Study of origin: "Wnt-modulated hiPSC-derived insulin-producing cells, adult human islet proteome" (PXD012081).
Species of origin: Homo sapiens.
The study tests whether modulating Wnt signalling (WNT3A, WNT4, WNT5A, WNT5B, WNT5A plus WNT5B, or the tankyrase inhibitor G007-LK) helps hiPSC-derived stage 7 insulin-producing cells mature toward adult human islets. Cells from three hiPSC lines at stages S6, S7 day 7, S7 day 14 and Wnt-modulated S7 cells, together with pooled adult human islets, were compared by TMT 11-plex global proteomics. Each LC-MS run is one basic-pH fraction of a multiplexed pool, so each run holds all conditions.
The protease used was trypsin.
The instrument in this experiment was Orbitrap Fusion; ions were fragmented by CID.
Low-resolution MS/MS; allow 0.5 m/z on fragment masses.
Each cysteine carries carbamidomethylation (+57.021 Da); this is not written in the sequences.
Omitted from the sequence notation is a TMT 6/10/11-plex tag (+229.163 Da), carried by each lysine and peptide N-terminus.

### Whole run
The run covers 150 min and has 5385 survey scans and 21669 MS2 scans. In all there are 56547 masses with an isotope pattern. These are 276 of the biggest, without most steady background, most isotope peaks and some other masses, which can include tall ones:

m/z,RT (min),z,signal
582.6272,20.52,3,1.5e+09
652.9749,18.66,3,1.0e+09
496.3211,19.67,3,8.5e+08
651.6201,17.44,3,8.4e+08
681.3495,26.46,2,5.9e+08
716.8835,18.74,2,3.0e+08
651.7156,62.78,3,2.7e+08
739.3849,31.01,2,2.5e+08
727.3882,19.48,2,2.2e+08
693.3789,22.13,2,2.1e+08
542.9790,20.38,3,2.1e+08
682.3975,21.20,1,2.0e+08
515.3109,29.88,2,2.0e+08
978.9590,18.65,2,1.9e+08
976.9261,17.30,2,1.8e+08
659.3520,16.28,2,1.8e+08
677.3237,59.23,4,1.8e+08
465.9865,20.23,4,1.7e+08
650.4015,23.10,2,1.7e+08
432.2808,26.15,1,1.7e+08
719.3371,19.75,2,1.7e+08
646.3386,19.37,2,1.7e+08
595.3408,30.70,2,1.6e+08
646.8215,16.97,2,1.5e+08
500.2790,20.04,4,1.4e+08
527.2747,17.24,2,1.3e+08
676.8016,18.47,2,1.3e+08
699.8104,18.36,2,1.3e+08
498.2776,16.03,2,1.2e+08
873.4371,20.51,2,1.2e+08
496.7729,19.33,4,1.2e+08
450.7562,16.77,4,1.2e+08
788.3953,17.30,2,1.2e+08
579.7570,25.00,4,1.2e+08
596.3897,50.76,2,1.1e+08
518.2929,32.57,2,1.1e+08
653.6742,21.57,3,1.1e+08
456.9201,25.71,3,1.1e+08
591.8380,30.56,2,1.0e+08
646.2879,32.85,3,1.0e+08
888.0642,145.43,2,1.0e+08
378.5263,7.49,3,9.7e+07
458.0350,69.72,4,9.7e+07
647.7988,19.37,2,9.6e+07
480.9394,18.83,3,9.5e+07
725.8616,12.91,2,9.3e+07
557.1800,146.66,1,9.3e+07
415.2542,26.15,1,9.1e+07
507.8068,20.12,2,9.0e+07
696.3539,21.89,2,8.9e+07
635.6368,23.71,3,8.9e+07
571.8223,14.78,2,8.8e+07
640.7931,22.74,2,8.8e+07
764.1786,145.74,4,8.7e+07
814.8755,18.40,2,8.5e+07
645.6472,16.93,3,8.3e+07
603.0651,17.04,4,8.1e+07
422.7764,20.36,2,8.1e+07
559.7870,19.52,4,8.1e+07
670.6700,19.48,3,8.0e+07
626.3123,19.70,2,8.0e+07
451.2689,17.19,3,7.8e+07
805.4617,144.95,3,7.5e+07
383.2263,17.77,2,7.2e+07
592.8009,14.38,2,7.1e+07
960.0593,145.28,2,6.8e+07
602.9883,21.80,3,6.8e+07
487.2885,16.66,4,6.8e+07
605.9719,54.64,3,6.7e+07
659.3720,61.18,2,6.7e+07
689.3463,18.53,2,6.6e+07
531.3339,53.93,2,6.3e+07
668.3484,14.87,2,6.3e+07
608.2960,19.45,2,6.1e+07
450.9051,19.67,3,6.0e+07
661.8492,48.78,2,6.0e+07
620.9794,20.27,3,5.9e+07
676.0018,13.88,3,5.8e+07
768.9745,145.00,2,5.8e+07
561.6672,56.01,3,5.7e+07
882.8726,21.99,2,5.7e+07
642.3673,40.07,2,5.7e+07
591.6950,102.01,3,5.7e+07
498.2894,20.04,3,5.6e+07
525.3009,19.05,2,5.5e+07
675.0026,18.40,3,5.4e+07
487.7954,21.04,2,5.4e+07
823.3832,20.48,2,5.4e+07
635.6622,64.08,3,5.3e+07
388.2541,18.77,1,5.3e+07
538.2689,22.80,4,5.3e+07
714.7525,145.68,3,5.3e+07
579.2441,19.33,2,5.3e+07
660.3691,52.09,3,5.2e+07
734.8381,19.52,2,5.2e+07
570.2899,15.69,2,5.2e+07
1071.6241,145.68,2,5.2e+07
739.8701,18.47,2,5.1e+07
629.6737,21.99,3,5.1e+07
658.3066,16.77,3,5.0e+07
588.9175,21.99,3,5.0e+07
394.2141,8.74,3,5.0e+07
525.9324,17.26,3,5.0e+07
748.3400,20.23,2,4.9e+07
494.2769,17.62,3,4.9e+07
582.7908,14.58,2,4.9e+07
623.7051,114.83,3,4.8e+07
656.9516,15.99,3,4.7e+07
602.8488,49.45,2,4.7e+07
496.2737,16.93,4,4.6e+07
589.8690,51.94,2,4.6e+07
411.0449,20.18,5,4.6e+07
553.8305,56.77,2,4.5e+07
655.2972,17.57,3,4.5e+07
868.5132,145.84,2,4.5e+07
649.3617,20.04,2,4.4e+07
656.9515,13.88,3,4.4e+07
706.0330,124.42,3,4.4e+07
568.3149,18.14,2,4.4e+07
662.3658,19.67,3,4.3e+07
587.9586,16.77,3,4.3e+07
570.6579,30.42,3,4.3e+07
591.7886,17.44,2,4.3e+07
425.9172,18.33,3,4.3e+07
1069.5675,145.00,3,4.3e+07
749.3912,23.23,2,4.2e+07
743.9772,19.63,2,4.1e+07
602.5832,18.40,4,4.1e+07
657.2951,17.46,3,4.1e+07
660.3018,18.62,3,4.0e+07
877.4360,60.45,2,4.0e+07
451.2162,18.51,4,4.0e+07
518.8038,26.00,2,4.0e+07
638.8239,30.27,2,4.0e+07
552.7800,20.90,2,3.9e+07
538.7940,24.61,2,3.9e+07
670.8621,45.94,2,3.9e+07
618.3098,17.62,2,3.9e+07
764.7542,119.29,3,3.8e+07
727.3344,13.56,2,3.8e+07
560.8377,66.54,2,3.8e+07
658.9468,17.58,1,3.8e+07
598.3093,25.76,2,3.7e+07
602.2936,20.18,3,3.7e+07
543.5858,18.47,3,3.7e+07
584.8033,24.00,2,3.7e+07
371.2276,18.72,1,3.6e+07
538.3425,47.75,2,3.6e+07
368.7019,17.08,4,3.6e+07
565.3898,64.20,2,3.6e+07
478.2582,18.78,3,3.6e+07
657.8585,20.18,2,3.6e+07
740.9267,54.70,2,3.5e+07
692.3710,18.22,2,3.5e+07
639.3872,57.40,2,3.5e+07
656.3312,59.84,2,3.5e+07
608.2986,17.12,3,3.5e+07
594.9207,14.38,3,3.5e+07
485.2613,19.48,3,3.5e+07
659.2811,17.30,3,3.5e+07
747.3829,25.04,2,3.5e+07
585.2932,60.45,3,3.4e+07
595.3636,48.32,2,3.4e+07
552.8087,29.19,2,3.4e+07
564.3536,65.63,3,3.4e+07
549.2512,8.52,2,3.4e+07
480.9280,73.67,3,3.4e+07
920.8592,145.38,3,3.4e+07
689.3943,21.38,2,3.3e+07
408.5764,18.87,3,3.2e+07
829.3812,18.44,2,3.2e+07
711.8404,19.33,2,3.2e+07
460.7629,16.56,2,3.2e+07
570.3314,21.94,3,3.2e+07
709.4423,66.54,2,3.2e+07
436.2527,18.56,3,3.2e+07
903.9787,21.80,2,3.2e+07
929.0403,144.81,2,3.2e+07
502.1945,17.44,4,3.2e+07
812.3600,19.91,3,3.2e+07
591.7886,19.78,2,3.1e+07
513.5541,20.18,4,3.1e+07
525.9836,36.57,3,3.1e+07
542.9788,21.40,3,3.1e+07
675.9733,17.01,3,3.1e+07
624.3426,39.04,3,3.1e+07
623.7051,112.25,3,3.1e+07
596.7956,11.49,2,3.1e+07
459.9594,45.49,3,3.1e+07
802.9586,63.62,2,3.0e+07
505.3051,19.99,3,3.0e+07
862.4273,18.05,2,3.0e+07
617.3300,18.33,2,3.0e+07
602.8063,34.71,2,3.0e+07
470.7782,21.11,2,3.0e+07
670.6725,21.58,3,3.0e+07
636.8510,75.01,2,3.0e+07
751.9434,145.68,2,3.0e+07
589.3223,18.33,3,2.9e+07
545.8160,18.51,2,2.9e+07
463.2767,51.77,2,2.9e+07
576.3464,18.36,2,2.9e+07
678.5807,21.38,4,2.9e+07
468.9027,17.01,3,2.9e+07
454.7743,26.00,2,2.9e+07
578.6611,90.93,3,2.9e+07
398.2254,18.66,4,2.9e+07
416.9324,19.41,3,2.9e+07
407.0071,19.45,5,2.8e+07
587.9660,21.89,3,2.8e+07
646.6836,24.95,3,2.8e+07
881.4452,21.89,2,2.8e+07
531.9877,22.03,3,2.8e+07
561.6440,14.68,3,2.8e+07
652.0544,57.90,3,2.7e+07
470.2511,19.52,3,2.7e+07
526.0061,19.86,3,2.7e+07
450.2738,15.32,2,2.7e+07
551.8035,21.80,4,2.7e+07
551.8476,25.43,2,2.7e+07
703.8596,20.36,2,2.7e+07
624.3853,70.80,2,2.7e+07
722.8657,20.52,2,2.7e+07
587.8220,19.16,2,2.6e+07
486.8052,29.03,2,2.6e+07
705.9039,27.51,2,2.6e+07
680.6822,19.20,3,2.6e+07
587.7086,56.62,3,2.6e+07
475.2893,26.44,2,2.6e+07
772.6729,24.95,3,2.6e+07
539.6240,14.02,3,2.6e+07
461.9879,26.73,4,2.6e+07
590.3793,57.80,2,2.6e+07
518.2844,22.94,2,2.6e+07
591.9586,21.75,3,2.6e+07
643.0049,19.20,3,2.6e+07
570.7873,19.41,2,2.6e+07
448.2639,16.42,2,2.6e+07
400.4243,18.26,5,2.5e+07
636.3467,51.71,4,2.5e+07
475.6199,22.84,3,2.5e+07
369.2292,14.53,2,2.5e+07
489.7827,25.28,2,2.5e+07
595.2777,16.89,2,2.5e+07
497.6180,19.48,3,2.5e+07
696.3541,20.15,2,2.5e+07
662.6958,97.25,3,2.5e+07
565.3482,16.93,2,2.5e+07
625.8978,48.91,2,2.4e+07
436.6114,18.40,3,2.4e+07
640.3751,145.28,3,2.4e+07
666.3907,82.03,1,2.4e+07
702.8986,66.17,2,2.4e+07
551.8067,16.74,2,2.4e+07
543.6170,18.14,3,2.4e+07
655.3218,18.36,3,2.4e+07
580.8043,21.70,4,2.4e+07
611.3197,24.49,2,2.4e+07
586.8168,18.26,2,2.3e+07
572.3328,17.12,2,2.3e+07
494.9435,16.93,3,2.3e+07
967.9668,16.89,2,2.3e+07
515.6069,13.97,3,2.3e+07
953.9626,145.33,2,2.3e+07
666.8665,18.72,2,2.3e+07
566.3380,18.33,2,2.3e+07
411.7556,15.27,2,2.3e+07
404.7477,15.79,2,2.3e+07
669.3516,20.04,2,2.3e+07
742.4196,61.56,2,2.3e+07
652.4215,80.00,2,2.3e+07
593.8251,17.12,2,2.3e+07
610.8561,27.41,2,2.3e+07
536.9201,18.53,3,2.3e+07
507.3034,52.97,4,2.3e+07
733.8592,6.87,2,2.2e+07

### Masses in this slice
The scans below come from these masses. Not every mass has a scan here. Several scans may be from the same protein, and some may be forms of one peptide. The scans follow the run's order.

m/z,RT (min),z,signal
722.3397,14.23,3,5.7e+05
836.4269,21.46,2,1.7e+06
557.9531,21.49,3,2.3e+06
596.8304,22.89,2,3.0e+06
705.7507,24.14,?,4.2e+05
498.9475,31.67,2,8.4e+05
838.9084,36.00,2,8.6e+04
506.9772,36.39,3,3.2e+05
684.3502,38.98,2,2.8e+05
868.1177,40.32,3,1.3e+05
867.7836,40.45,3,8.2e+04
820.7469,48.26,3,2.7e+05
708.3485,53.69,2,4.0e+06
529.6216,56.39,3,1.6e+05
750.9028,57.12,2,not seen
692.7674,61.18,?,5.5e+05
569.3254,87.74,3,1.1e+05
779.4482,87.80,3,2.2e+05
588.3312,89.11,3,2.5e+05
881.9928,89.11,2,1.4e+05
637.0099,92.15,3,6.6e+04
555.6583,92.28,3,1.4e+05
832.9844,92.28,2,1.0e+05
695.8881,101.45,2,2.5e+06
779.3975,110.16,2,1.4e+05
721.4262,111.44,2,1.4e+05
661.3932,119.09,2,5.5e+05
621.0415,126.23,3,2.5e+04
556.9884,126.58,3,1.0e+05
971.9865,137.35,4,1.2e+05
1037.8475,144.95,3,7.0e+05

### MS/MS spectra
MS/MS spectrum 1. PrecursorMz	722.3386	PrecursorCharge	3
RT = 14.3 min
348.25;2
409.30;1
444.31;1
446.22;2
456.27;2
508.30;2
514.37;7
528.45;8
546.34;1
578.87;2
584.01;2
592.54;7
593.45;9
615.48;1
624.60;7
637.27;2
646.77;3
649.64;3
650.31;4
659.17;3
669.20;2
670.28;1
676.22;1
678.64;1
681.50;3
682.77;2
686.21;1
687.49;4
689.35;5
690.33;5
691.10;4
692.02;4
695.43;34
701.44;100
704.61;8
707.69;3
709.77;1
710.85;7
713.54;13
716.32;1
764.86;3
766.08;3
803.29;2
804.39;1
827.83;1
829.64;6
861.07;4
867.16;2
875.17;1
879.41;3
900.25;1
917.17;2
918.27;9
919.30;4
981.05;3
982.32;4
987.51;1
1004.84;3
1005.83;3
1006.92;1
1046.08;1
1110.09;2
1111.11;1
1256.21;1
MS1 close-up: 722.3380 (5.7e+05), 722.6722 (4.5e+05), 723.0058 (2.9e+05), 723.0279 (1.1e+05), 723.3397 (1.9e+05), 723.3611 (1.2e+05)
Sequence: TSQLGSDHENTEEVSM[Oxidation]R
Confidence: confident
Other contenders: -
Protein: 12S rRNA N(4)-cytidine methyltransferase METTL15 (METTL15, A6NJ78)
Assignments: b9++ = 592.54, b10++ = 649.64, b4 = 659.17, y11++ = 681.50, b12++ = 764.86, y6 = 766.08, b6 = 803.29, b6 M+1 = 804.39, b7 = 918.27, b7 M+1 = 919.30, y8 = 981.05

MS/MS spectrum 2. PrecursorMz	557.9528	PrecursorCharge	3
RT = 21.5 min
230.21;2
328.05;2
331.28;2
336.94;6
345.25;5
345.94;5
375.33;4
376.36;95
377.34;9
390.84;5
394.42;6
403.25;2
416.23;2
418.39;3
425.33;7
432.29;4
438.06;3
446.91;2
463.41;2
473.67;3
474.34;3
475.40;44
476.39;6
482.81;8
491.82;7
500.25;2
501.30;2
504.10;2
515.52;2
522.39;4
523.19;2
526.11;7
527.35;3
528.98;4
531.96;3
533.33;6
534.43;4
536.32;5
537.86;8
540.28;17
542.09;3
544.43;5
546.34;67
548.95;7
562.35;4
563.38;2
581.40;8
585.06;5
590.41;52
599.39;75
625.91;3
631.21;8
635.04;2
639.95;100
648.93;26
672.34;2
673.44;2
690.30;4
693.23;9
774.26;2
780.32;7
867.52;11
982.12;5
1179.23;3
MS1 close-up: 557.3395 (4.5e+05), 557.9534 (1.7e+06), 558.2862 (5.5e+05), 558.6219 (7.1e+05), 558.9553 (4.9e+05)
Sequence: MATCSSDQSVK
Confidence: confident
Other contenders: -
Protein: Nucleoporin SEH1 (SEH1L, Q96EE3)
Assignments: y1 = 376.36, y1 M+1 = 377.34, b5++ = 390.84, y5++ = 403.25, b2 = 432.29, y2 = 475.40, y2 M+1 = 476.39, b7-H2O++ = 482.81, b7++ = 491.82, b3 = 533.33, y3-H2O = 544.43, y3 = 562.35, b9-H2O++ = 590.41, b9++ = 599.39, b10-H2O++ = 639.95, b10++ = 648.93, y4-NH3 = 673.44, b4 = 693.23, b5 = 780.32, b6 = 867.52

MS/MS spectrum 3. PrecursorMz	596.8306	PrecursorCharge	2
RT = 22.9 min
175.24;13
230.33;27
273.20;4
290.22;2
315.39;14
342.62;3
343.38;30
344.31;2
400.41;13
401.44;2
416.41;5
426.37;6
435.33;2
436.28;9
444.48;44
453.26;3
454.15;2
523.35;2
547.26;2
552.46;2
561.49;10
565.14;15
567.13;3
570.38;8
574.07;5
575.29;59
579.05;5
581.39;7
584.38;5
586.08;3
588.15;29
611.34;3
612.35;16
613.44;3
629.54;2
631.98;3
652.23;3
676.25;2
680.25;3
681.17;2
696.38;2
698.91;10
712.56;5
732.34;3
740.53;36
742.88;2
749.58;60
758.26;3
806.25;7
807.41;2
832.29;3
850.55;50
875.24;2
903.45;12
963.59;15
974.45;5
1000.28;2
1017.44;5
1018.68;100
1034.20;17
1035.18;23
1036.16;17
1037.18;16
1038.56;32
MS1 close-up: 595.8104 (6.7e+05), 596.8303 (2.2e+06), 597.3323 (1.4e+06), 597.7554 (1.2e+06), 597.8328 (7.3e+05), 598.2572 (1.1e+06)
Sequence: LTPAQYDR
Confidence: confident
Other contenders: -
Protein: Periplakin (PPL, O60437)
Assignments: y1 = 175.24, y2-NH3 = 273.20, y2 = 290.22, a1 = 315.39, b1 = 343.38, a2 = 416.41, b2-H2O = 426.37, y3-H2O = 435.33, y3-NH3 = 436.28, b2 = 444.48, y3 = 453.26, y4 = 581.39, precursor-H2O++ = 588.15, a5 = 712.56, b5 = 740.53, y6 = 749.58, y7 = 850.55, b7 = 1018.68

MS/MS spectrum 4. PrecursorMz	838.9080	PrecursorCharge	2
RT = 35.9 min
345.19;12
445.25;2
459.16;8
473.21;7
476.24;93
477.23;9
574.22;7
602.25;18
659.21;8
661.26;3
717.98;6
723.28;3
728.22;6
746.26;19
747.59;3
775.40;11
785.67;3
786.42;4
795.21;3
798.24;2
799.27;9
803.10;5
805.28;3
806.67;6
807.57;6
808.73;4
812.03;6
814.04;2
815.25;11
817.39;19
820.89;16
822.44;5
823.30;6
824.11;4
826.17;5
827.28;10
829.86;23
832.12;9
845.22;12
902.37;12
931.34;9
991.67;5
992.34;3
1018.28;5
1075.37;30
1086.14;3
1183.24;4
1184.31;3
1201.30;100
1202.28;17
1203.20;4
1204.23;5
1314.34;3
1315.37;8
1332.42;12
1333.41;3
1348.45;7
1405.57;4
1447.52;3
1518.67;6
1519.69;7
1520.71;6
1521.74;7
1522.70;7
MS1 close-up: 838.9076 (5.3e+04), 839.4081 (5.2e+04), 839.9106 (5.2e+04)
Sequence: DQEGSVGPSDFGPR
Confidence: confident
Other contenders: -
Protein: Carbohydrate-responsive element-binding protein (MLXIPL, Q9NP71)
Assignments: b1 = 345.19, a2 = 445.25, y4-NH3 = 459.16, b2 = 473.21, y4 = 476.24, y4 M+1 = 477.23, b3 = 602.25, b4 = 659.21, y6-NH3 = 661.26, b5-H2O = 728.22, b5 = 746.26, y7 = 775.40, y8-NH3 = 815.25, a6 = 817.39, b6-H2O = 827.28, precursor-H2O++ = 829.86, y8 = 832.12, b6 = 845.22, b7 = 902.37, y9 = 931.34, y10 = 1018.28, y11 = 1075.37, b10 = 1201.30, b10 M+1 = 1202.28, y13 = 1332.42, y13 M+1 = 1333.41, b11 = 1348.45, b12 = 1405.57

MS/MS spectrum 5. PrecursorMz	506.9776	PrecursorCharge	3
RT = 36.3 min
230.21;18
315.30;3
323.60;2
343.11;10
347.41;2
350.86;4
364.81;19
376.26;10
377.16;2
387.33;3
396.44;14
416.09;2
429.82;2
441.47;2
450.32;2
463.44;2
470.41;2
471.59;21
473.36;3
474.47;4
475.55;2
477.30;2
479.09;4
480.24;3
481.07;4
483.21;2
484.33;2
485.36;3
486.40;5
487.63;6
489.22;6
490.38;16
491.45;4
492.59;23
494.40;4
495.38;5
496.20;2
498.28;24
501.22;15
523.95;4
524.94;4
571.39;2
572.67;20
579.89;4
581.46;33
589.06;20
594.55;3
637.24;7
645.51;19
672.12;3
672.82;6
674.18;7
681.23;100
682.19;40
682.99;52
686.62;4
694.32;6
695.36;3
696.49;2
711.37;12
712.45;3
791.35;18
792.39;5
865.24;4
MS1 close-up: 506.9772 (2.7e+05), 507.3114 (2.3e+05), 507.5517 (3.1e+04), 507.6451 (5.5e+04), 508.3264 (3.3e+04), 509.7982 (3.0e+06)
Sequence: LQTRPGFNK
Confidence: confident
Other contenders: -
Protein: Histone deacetylase complex subunit SAP30L (SAP30L, Q9HAJ7)
Assignments: a1 = 315.30, b1 = 343.11, b4++ = 364.81, y1 = 376.26, y1 M+1 = 377.16, y5++ = 396.44, y2 = 490.38, y2 M+1 = 491.45, precursor-H2O+++ = 501.22, b8++ = 572.67, y8++ = 589.06, y3 = 637.24, y4 = 694.32, y4 M+1 = 695.36, b4-NH3 = 711.37, b4-NH3 M+1 = 712.45, y5 = 791.35, y5 M+1 = 792.39

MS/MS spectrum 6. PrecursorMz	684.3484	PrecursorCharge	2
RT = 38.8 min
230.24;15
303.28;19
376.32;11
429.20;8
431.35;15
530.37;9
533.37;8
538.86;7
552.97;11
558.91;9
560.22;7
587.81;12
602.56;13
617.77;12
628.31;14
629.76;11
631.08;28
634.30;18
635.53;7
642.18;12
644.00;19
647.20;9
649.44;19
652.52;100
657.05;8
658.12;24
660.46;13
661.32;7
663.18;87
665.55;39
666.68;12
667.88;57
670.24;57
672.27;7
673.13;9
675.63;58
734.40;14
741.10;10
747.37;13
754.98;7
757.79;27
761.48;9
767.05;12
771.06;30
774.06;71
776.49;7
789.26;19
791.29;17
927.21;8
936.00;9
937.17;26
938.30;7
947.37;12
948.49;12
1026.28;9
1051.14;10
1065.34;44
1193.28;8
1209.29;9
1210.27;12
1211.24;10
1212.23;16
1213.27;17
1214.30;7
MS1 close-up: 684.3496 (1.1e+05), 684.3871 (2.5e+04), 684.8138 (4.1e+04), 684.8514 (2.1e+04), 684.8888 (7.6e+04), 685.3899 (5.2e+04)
Sequence: SNPNFFEQR
Confidence: confident
Other contenders: -
Protein: AF4/FMR2 family member 4 (AFF4, Q9UHB7)
Assignments: y2 = 303.28, b2 = 431.35, b4 = 642.18, precursor-H2O++ = 675.63, b5 = 789.26, y7 = 937.17, y7 M+1 = 938.30, y8 = 1051.14, b7 = 1065.34, b8 = 1193.28

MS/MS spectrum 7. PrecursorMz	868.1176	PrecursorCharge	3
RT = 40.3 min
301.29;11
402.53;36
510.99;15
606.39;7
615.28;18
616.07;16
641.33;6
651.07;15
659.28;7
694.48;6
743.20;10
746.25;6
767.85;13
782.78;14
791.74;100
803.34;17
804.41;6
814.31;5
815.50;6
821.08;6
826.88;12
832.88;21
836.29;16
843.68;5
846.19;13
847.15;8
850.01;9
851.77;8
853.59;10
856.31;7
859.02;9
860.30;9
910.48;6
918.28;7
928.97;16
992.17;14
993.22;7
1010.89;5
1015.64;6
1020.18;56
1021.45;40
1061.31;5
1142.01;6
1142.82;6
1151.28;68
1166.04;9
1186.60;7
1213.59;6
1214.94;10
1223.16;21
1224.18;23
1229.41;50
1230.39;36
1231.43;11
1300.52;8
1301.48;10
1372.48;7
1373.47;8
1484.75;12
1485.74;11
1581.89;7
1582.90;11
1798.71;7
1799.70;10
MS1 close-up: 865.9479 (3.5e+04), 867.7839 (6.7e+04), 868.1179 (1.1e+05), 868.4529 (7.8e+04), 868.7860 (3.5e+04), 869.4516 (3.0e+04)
Sequence: APSSSSNCPPSAPTLDSSKPR isolated at M+1
Confidence: confident
Other contenders: -
Protein: AF4/FMR2 family member 4 (AFF4, Q9UHB7)
Assignments: y5++ = 402.53, y9++ = 615.28, b11++ or y10++ = 651.07, b5 = 659.28, y11++ = 694.48, y12++ = 743.20, b6 = 746.25, y20+++ = 767.85, y13-NH3++ or y13-H2O++ = 782.78, y13++ = 791.74, y5 = 803.34, y5 M+1 = 804.41, b7 = 860.30, y6 = 918.28, y15++ = 928.97, y17++ = 1015.64, b8 = 1020.18, y20-H2O++ = 1142.01, y20++ = 1151.28, b19++ = 1166.04, y9 = 1229.41, y9 M+1 = 1230.39, y10 = 1300.52, b11 = 1301.48, b12 = 1372.48, y12 = 1484.75, y12 M+1 = 1485.74, y13 = 1581.89, b16 = 1798.71

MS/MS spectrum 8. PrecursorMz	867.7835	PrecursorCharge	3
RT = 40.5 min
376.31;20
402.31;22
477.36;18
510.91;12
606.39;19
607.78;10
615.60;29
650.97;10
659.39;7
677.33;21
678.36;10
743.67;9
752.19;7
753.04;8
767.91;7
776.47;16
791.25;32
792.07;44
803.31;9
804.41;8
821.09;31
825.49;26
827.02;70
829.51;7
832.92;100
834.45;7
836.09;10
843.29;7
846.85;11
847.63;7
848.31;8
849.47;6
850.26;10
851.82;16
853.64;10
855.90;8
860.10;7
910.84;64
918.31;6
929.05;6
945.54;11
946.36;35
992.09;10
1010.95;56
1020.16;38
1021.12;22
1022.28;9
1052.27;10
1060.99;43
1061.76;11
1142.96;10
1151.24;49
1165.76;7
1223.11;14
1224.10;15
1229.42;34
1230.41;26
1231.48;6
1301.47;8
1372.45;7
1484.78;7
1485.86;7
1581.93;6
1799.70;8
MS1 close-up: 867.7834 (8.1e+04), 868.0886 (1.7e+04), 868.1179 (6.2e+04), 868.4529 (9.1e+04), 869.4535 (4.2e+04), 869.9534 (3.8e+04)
Sequence: APSSSSNCPPSAPTLDSSKPR
Confidence: confident
Other contenders: -
Protein: AF4/FMR2 family member 4 (AFF4, Q9UHB7)
Assignments: y5++ = 402.31, b8++ = 510.91, b10++ = 607.78, y9++ = 615.60, y10++ = 650.97, b5 = 659.39, y20+++ = 767.91, y13++ = 791.25, y5 = 803.31, b7-NH3 = 843.29, y6 = 918.31, y20++ = 1151.24, b19++ = 1165.76, y9 = 1229.42, y9 M+1 = 1230.41, b11 = 1301.47, b12 = 1372.45, y12 = 1484.78, y12 M+1 = 1485.86, y13 = 1581.93

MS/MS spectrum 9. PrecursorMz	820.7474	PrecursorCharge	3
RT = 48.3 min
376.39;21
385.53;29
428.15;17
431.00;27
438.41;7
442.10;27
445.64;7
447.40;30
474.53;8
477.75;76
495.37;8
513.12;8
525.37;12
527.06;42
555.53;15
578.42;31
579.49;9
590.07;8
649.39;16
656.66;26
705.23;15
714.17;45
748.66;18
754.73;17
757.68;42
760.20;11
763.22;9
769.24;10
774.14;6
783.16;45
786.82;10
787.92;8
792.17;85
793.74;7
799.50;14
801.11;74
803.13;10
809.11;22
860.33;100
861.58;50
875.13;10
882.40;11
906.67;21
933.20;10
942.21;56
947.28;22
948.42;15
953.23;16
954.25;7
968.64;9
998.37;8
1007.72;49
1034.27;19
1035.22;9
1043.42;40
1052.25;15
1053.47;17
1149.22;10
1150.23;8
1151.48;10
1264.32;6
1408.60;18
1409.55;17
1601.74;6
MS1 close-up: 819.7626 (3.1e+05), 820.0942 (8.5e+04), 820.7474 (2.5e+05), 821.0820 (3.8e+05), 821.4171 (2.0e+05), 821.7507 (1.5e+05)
Sequence: AHSPM[Oxidation]IAVGSDDSSPNAMAK
Confidence: confident
Other contenders: -
Protein: Nucleoporin SEH1 (SEH1L, Q96EE3)
Assignments: y1 = 376.39, b5++ = 385.53, y6++ = 431.00, b2 = 438.41, b6++ = 442.10, y2 = 447.40, y7++ = 474.53, b7++ = 477.75, b3 = 525.37, b8++ = 527.06, b9++ = 555.53, y3 = 578.42, y3 M+1 = 579.49, y4 = 649.39, b11++ = 656.66, b12++ = 714.17, y13++ = 754.73, b13++ = 757.68, y5 = 763.22, b5 = 769.24, b14-H2O++ = 792.17, b14++ = 801.11, y6 = 860.33, b6 = 882.40, b16++ = 906.67, b17++ = 942.21, y7 = 947.28, y7 M+1 = 948.42, y17++ = 968.64, b18-H2O++ = 998.37, b18++ = 1007.72, b19++ = 1043.42, y10 = 1264.32, y12 = 1408.60, y12 M+1 = 1409.55

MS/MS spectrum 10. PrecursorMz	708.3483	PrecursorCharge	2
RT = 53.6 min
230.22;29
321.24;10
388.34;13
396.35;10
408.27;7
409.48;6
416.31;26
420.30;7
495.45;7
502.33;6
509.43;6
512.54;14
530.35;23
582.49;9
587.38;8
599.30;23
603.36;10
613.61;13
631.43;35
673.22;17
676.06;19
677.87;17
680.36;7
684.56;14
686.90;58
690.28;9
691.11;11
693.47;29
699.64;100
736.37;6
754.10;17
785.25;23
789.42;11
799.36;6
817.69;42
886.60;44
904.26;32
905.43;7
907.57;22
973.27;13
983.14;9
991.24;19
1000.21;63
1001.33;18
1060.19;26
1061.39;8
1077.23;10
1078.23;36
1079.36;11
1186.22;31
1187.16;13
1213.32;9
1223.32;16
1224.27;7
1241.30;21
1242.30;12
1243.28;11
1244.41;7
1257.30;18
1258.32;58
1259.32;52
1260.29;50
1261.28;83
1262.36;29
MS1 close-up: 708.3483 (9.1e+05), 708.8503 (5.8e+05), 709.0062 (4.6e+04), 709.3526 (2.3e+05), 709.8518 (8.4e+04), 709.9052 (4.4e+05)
Sequence: WNTWSSSYR
Confidence: confident
Other contenders: -
Protein: Beta-crystallin B1 (CRYBB1, P53674)
Assignments: a1 = 388.34, y3-NH3 = 408.27, b1 = 416.31, a2 = 502.33, b2 = 530.35, y5 = 599.30, a3 = 603.36, b3 = 631.43, precursor-H2O++ = 699.64, y6 = 785.25, a4 = 789.42, b4-H2O = 799.36, y7 = 886.60, b5 = 904.26, b5 M+1 = 905.43, y8 = 1000.21, y8 M+1 = 1001.33, b7 = 1078.23, b7 M+1 = 1079.36

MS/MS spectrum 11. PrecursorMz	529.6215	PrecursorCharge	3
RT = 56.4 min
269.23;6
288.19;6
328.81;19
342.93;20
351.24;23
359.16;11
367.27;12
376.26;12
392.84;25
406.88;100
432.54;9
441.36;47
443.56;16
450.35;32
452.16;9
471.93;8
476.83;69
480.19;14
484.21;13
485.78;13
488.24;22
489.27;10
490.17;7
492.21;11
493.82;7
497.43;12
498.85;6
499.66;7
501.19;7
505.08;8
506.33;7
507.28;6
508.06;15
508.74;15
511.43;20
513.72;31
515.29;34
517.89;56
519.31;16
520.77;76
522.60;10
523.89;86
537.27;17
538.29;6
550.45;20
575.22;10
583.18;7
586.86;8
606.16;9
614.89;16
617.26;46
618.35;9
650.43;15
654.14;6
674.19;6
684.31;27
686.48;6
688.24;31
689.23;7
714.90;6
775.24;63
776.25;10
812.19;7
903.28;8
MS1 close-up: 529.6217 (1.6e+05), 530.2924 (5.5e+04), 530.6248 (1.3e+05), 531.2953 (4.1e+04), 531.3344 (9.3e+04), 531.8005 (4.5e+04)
Sequence: HLGFQSAEEALR
Confidence: confident
Other contenders: -
Protein: Ketohexokinase (KHK, P50053)
Assignments: b3++ = 269.23, y2 = 288.19, b4++ = 342.93, y3 = 359.16, b5++ = 406.88, b6-H2O++ = 441.36, b6++ = 450.35, y8++ or a2 = 452.16, b7-H2O++ = 476.83, b2 = 480.19, b7++ = 485.78, y4 = 488.24, precursor-H2O+++ = 523.89, b3 = 537.27, b3 M+1 = 538.29, b8++ = 550.45, b9++ = 614.89, y5 = 617.26, y5 M+1 = 618.35, b10++ = 650.43, b4 = 684.31, y6 = 688.24, y6 M+1 = 689.23, y7 = 775.24, y7 M+1 = 776.25

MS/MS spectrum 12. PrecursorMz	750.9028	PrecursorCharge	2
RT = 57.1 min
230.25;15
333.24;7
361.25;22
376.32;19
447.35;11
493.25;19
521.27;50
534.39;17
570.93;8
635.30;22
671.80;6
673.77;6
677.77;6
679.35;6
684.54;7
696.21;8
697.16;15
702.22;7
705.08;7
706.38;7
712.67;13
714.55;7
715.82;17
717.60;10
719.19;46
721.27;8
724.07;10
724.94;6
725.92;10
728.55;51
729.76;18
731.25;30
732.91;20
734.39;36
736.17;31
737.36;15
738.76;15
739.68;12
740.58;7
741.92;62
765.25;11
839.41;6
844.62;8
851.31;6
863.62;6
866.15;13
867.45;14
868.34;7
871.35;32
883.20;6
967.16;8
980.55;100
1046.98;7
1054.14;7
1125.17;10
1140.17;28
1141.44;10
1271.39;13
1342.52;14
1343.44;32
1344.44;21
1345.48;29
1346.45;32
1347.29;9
Sequence: MCPFTTSAK
Confidence: confident
Other contenders: -
Protein: Zinc finger protein 644 (ZNF644, Q9H582)
Assignments: a1 = 333.24, b1 = 361.25, y1 = 376.32, y2 = 447.35, a2 = 493.25, b2 = 521.27, y3 = 534.39, y8++ = 570.93, y4 = 635.30, precursor-H2O++ = 741.92, b4 = 765.25, y7 = 980.55

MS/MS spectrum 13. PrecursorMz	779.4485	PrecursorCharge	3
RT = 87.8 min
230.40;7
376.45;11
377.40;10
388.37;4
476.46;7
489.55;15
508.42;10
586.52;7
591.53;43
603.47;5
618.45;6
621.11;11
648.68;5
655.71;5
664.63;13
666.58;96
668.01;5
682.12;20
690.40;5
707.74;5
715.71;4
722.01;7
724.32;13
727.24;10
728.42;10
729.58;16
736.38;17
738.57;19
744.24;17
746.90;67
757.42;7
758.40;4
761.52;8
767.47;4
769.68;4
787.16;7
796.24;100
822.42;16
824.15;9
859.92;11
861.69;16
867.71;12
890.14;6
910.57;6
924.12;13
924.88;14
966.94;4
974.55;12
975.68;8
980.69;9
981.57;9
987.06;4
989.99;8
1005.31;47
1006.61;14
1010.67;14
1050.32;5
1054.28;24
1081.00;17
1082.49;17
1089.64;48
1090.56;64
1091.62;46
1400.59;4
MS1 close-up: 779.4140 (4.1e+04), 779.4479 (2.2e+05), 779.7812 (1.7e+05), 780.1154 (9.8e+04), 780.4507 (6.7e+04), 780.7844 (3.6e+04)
Sequence: SASQSSLDKLDQELK
Confidence: confident
Other contenders: -
Protein: C-Jun-amino-terminal kinase-interacting protein 4 (SPAG9, O60271)
Assignments: y1 = 376.45, b2 = 388.37, y2 = 489.55, b4-NH3 = 586.52, b4 = 603.47, y3 = 618.45, y7++ = 666.58, b9++ = 682.12, b5 = 690.40, y8++ = 724.32, y4-NH3 or b10-H2O++ = 729.58, b10++ = 738.57, y4 = 746.90, b11-H2O++ = 787.16, b11++ = 796.24, y10++ = 824.15, b12++ = 859.92, y5 = 861.69, y11++ = 867.71, b13++ = 924.88, y6 = 974.55, y6 M+1 = 975.68, y14++ = 1010.67

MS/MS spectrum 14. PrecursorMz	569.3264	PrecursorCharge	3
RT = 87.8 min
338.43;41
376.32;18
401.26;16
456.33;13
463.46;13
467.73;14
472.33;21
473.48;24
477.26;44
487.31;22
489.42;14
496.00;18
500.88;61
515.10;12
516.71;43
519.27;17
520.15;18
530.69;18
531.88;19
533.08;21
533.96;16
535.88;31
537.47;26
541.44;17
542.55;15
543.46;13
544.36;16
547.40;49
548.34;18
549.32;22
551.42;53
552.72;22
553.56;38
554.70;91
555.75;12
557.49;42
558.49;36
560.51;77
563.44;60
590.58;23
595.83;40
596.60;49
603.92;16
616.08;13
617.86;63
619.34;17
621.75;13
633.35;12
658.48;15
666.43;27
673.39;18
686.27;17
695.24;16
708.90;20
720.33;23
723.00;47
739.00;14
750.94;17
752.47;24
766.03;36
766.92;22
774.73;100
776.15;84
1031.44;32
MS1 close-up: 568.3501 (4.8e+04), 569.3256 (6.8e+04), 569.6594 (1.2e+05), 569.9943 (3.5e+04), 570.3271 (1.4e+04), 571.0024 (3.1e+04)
Sequence: MTGRPTLTFPISR
Confidence: probable
Other contenders: -
Protein: Phosphorylase b kinase regulatory subunit alpha, liver isoform (PHKA2, P46019)
Assignments: b4++ = 338.43, y8++ = 467.73, y4 = 472.33, y9++ = 516.71, b3 = 519.27, b8++ = 544.36, precursor-H2O+++ = 563.44, b9++ = 617.86, y5 = 619.34, b10++ = 666.43, y12++ = 673.39, y6 = 720.33, b11++ = 723.00, y9 = 1031.44

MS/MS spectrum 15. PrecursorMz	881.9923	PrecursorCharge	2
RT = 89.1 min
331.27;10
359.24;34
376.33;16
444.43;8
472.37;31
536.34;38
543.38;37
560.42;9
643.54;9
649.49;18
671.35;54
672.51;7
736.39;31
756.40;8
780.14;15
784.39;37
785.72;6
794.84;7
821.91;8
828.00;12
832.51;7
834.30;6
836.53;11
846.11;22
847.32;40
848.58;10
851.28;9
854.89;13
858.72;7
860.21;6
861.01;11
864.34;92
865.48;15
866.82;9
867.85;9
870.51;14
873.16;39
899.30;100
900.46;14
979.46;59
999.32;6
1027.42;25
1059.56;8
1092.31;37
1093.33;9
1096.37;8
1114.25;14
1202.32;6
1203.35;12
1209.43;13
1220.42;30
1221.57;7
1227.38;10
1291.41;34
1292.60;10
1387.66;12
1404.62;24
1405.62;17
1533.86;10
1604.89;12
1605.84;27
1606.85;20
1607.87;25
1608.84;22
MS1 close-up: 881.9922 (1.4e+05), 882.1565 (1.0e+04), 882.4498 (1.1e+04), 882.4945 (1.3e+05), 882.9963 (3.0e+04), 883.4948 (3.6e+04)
Sequence: ELAQLDQSICK
Confidence: confident
Other contenders: -
Protein: Divergent protein kinase domain 2A (DIPK2A, Q8NDZ4)
Assignments: a1 = 331.27, b1 = 359.24, y1 = 376.33, a2 = 444.43, b2 = 472.37, y2 = 536.34, b3 = 543.38, y3 = 649.49, b4 = 671.35, b4 M+1 = 672.51, y4 = 736.39, a5 = 756.40, b5 = 784.39, y5 = 864.34, y5 M+1 = 865.48, precursor-H2O++ = 873.16, b6 = 899.30, b6 M+1 = 900.46, y6 = 979.46, b7 = 1027.42, y7 = 1092.31, y7 M+1 = 1093.33, b8-H2O = 1096.37, y8 = 1220.42, y8 M+1 = 1221.57, y9 = 1291.41, y9 M+1 = 1292.60, b10 = 1387.66, y10 = 1404.62, y10 M+1 = 1405.62

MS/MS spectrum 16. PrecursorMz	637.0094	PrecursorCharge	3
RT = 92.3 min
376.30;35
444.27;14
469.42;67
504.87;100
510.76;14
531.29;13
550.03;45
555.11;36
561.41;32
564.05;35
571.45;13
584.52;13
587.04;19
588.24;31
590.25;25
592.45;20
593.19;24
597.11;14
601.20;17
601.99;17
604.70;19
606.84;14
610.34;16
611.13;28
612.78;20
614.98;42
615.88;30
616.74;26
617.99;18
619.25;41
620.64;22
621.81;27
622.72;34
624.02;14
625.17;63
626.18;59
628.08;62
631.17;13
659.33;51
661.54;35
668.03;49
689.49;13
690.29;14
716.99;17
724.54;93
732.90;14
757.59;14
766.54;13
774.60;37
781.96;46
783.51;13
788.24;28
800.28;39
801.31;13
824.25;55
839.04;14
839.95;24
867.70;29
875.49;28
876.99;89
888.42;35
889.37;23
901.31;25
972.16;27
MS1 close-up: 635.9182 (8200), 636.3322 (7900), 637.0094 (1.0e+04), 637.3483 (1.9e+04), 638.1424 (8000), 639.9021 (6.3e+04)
Sequence: CSIPIHALEAGIENR
Confidence: confident
Other contenders: -
Protein: Spatacsin (SPG11, Q96JI7)
Assignments: b6++ = 469.42, b7++ = 504.87, y4 = 531.29, y10++ = 555.11, b8++ = 561.41, y5 = 588.24, b3 = 590.25, precursor-H2O+++ = 631.17, y6 = 659.33, b10++ = 661.54, y13++ = 716.99, y7 = 788.24, b5 = 800.28, b5 M+1 = 801.31, y8 = 901.31

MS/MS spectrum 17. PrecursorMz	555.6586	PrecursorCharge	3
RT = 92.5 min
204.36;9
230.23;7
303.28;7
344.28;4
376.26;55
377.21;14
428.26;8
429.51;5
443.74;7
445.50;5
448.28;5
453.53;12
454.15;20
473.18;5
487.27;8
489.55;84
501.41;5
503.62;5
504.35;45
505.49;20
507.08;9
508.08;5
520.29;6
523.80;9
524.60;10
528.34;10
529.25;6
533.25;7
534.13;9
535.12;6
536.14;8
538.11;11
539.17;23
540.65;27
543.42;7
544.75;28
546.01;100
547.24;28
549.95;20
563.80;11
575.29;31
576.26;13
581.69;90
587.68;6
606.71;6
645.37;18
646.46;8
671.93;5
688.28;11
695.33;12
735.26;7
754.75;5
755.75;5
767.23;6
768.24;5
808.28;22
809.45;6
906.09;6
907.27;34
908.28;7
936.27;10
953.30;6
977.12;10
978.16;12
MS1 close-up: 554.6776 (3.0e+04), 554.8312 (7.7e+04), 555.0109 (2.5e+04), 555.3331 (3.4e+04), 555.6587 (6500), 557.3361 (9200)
Sequence: YDAEVVAIAQK
Confidence: confident
Other contenders: -
Protein: Myogenesis-regulating glycosidase (MYORG, Q6NSJ0)
Assignments: y1 = 376.26, y1 M+1 = 377.21, b6++ = 454.15, y2-NH3 = 487.27, b7++ = 489.55, y2 = 504.35, y2 M+1 = 505.49, b8++ = 546.01, precursor-H2O+++ = 549.95, y3 = 575.29, y3 M+1 = 576.26, b9++ = 581.69, b10++ = 645.37, y4 = 688.28

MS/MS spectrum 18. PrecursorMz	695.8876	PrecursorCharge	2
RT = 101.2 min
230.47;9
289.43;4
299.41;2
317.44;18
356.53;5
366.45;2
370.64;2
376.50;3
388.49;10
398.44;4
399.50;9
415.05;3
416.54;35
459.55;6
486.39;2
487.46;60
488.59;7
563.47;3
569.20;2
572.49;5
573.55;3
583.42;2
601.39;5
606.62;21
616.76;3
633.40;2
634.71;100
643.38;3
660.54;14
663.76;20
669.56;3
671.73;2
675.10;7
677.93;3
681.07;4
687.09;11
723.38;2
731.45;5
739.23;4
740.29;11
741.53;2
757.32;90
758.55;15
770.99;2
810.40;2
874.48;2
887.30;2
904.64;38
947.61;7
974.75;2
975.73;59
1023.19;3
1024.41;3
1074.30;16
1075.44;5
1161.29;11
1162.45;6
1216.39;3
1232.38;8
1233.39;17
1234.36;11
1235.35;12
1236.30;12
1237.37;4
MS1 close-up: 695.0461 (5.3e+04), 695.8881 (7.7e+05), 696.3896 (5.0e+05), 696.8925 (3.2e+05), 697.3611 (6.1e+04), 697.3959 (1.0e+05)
Sequence: SVAFPPFPSGR
Confidence: confident
Other contenders: -
Protein: Core histone macro-H2A.2 (MACROH2A2, Q9P0M6)
Assignments: a1 = 289.43, b1 = 317.44, a2 = 388.49, y4-NH3 or b2-NH3 = 399.50, b2 or y4 = 416.54, a3 = 459.55, b3 = 487.46, y5 = 563.47, a4 = 606.62, b4 = 634.71, y6 = 660.54, precursor-H2O++ = 687.09, b5 = 731.45, y7 = 757.32, y8 = 904.64, y9 = 975.73

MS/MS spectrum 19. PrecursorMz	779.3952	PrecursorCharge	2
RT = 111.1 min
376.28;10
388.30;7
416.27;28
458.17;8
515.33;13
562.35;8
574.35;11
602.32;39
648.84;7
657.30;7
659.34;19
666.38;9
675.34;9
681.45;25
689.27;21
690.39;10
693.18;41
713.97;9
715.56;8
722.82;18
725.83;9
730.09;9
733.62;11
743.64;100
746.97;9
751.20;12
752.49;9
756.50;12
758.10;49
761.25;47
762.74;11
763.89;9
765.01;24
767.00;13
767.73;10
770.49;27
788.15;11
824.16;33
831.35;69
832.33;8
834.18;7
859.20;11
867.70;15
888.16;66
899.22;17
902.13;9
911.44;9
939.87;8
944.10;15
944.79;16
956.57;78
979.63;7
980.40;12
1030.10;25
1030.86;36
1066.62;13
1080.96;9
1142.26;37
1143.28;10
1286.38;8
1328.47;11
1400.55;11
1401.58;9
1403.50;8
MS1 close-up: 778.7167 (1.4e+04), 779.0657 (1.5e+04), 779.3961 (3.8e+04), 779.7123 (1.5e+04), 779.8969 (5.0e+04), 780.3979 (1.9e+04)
Sequence: WWPAEICNPR
Confidence: confident
Other contenders: -
Protein: Histone-lysine N-methyltransferase NSD3 (NSD3, Q9BZ95)
Assignments: a1 = 388.30, b1 = 416.27, a2 = 574.35, b2 = 602.32, y5 = 659.34, b3-H2O = 681.45, b4-H2O = 752.49, y6 = 788.15, y7 = 859.20, y8 = 956.57, y9 = 1142.26, y9 M+1 = 1143.28

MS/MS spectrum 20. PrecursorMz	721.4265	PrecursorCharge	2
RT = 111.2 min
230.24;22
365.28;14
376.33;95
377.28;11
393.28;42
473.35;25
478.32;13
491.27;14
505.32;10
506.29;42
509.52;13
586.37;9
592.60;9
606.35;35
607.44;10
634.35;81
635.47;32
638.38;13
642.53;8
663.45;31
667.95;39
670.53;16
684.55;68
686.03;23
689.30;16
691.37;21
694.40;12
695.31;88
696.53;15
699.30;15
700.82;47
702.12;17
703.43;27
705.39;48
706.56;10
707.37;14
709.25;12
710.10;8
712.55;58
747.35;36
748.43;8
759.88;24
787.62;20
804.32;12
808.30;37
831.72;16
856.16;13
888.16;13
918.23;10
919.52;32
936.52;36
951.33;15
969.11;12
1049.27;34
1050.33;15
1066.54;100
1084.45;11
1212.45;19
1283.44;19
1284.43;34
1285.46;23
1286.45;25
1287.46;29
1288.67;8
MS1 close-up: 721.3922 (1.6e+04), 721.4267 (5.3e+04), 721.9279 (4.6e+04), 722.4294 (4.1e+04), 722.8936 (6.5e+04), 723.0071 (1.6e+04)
Sequence: YIQIGFDK
Confidence: confident
Other contenders: -
Protein: Unconventional myosin-Vb (MYO5B, Q9ULV0)
Assignments: a1 = 365.28, y1 = 376.33, y1 M+1 = 377.28, b1 = 393.28, y2-H2O = 473.35, a2 = 478.32, y2 = 491.27, b2 = 506.29, a3 = 606.35, b3 = 634.35, b3 M+1 = 635.47, y3 = 638.38, y4 = 695.31, precursor-H2O++ = 712.55, b4 = 747.35, b4 M+1 = 748.43, b5 = 804.32, y5 = 808.30, y6 = 936.52, b6 = 951.33, b7 = 1066.54

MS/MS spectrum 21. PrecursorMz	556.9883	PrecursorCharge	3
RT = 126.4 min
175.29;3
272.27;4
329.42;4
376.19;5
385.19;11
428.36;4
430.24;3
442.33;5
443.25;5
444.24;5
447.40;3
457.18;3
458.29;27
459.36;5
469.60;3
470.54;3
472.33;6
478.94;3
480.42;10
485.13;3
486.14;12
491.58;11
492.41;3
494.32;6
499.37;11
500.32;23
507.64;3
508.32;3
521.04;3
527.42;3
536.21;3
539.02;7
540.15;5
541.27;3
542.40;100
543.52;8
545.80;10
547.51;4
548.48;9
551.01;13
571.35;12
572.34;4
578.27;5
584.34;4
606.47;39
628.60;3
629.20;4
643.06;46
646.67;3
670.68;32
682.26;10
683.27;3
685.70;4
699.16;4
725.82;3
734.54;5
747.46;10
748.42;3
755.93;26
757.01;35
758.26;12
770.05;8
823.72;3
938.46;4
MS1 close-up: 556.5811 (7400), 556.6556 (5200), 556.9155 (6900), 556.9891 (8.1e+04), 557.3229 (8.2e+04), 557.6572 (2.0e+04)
Sequence: no confident match

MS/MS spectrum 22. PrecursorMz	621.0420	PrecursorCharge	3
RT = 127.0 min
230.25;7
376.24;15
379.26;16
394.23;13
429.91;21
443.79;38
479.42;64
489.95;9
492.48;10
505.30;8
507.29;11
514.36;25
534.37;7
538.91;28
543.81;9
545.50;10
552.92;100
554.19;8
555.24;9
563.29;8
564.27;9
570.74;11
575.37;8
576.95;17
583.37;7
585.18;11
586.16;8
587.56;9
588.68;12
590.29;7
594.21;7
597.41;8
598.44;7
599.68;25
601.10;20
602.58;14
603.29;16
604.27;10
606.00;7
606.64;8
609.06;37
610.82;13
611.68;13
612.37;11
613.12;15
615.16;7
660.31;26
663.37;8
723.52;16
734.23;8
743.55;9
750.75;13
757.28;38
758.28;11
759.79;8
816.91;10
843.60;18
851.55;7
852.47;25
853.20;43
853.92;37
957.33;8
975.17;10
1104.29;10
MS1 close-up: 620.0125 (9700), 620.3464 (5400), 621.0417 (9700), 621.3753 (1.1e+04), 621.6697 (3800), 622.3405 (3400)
Against scan 18, the neutral mass is about 470.34 Da heavier. The peaks in common include scan 18's y5, y6 and y7.
Sequence: LKSVAFPPFPSGR
Confidence: confident
Other contenders: -
Protein: Core histone macro-H2A.2 (MACROH2A2, Q9P0M6)
Assignments: y7++ = 379.26, b3++ = 394.23, b4++ or y8-H2O++ = 443.79, b5++ or y9-H2O++ = 479.42, y12+++ = 507.29, b6++ = 552.92, y5 = 563.29, precursor-H2O+++ = 615.16, y6 = 660.31, b9++ = 723.52, y7 = 757.28, y7 M+1 = 758.28

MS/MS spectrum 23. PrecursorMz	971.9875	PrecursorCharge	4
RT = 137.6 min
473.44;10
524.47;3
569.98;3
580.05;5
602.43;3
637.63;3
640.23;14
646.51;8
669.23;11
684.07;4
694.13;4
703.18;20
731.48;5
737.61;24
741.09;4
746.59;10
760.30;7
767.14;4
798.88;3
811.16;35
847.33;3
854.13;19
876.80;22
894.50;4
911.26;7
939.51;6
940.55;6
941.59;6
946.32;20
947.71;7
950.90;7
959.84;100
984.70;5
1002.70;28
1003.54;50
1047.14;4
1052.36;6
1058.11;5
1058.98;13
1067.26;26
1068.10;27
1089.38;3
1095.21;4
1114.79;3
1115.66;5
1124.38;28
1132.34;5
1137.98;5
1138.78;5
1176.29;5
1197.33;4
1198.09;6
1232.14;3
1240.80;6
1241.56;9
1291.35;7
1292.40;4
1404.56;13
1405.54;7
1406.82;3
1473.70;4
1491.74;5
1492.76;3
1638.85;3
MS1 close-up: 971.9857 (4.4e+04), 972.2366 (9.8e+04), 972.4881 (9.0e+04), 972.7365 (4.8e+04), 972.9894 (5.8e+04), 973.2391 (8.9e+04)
Sequence: SQEGESVTEDISFLESPNPENKDYEEPK
Confidence: confident
Other contenders: -
Protein: Protein sel-1 homolog 1 (SEL1L, Q9UBV2)
Assignments: y2 = 473.44, y3 = 602.43, y4 = 731.48, b12++ = 746.59, b5 = 760.30, b6 = 847.33, y10++ = 854.13, b14++ = 876.80, y5 = 894.50, b7 = 946.32, y12++ = 959.84, y14-NH3++ or y14-H2O++ = 1058.98, y14++ = 1067.26, y15++ = 1124.38, y17++ = 1241.56, b10 = 1291.35, b10 M+1 = 1292.40, b11 = 1404.56, b11 M+1 = 1405.54, b12-H2O = 1473.70, b12 = 1491.74, b12 M+1 = 1492.76, b13 = 1638.85

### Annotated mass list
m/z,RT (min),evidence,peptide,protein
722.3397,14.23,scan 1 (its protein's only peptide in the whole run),TSQLGSDHENTEEVSM[Oxidation]R,METTL15 (rests on one peptide)
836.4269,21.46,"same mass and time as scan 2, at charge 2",MATCSSDQSVK,SEH1L
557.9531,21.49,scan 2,MATCSSDQSVK,SEH1L
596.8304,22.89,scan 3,LTPAQYDR,PPL
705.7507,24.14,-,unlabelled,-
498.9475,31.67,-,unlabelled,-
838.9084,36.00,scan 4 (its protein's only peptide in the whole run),DQEGSVGPSDFGPR,MLXIPL (rests on one peptide)
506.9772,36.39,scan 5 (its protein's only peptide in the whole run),LQTRPGFNK,SAP30L (rests on one peptide)
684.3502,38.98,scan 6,SNPNFFEQR,AFF4
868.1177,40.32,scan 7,APSSSSNCPPSAPTLDSSKPR isolated at M+1,AFF4
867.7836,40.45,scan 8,APSSSSNCPPSAPTLDSSKPR,AFF4
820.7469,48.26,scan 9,AHSPM[Oxidation]IAVGSDDSSPNAMAK,SEH1L
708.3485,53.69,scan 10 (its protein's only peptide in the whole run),WNTWSSSYR,CRYBB1 (rests on one peptide)
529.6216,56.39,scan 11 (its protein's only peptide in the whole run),HLGFQSAEEALR,KHK (rests on one peptide)
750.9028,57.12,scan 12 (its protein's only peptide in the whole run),MCPFTTSAK,ZNF644 (rests on one peptide)
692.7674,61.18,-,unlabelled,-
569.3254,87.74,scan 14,MTGRPTLTFPISR,PHKA2
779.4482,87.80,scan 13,SASQSSLDKLDQELK,SPAG9
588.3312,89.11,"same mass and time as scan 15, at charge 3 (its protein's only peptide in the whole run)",ELAQLDQSICK,DIPK2A (rests on one peptide)
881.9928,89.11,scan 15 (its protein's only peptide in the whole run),ELAQLDQSICK,DIPK2A (rests on one peptide)
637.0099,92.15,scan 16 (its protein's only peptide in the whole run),CSIPIHALEAGIENR,SPG11 (rests on one peptide)
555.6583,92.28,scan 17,YDAEVVAIAQK,MYORG
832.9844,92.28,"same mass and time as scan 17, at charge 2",YDAEVVAIAQK,MYORG
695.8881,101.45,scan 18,SVAFPPFPSGR,MACROH2A2
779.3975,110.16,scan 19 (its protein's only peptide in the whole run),WWPAEICNPR,NSD3 (rests on one peptide)
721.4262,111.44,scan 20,YIQIGFDK,MYO5B
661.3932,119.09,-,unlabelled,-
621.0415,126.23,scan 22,LKSVAFPPFPSGR,MACROH2A2
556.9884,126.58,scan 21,unlabelled,-
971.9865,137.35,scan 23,SQEGESVTEDISFLESPNPENKDYEEPK,SEL1L
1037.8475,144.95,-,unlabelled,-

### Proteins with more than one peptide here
- Scans 2 and 9: 2 peptides of Nucleoporin SEH1 (SEH1L, Q96EE3). These scans cover residues 27-37 and 177-196 of its 360 residues.
- Scans 6, 7 and 8: 2 peptides of AF4/FMR2 family member 4 (AFF4, Q9UHB7). These scans cover residues 90-98 and 882-902 of its 1163 residues.
- Scans 18 and 22: 2 peptides of Core histone macro-H2A.2 (MACROH2A2, Q9P0M6). These scans cover residues 306-318 of its 372 residues.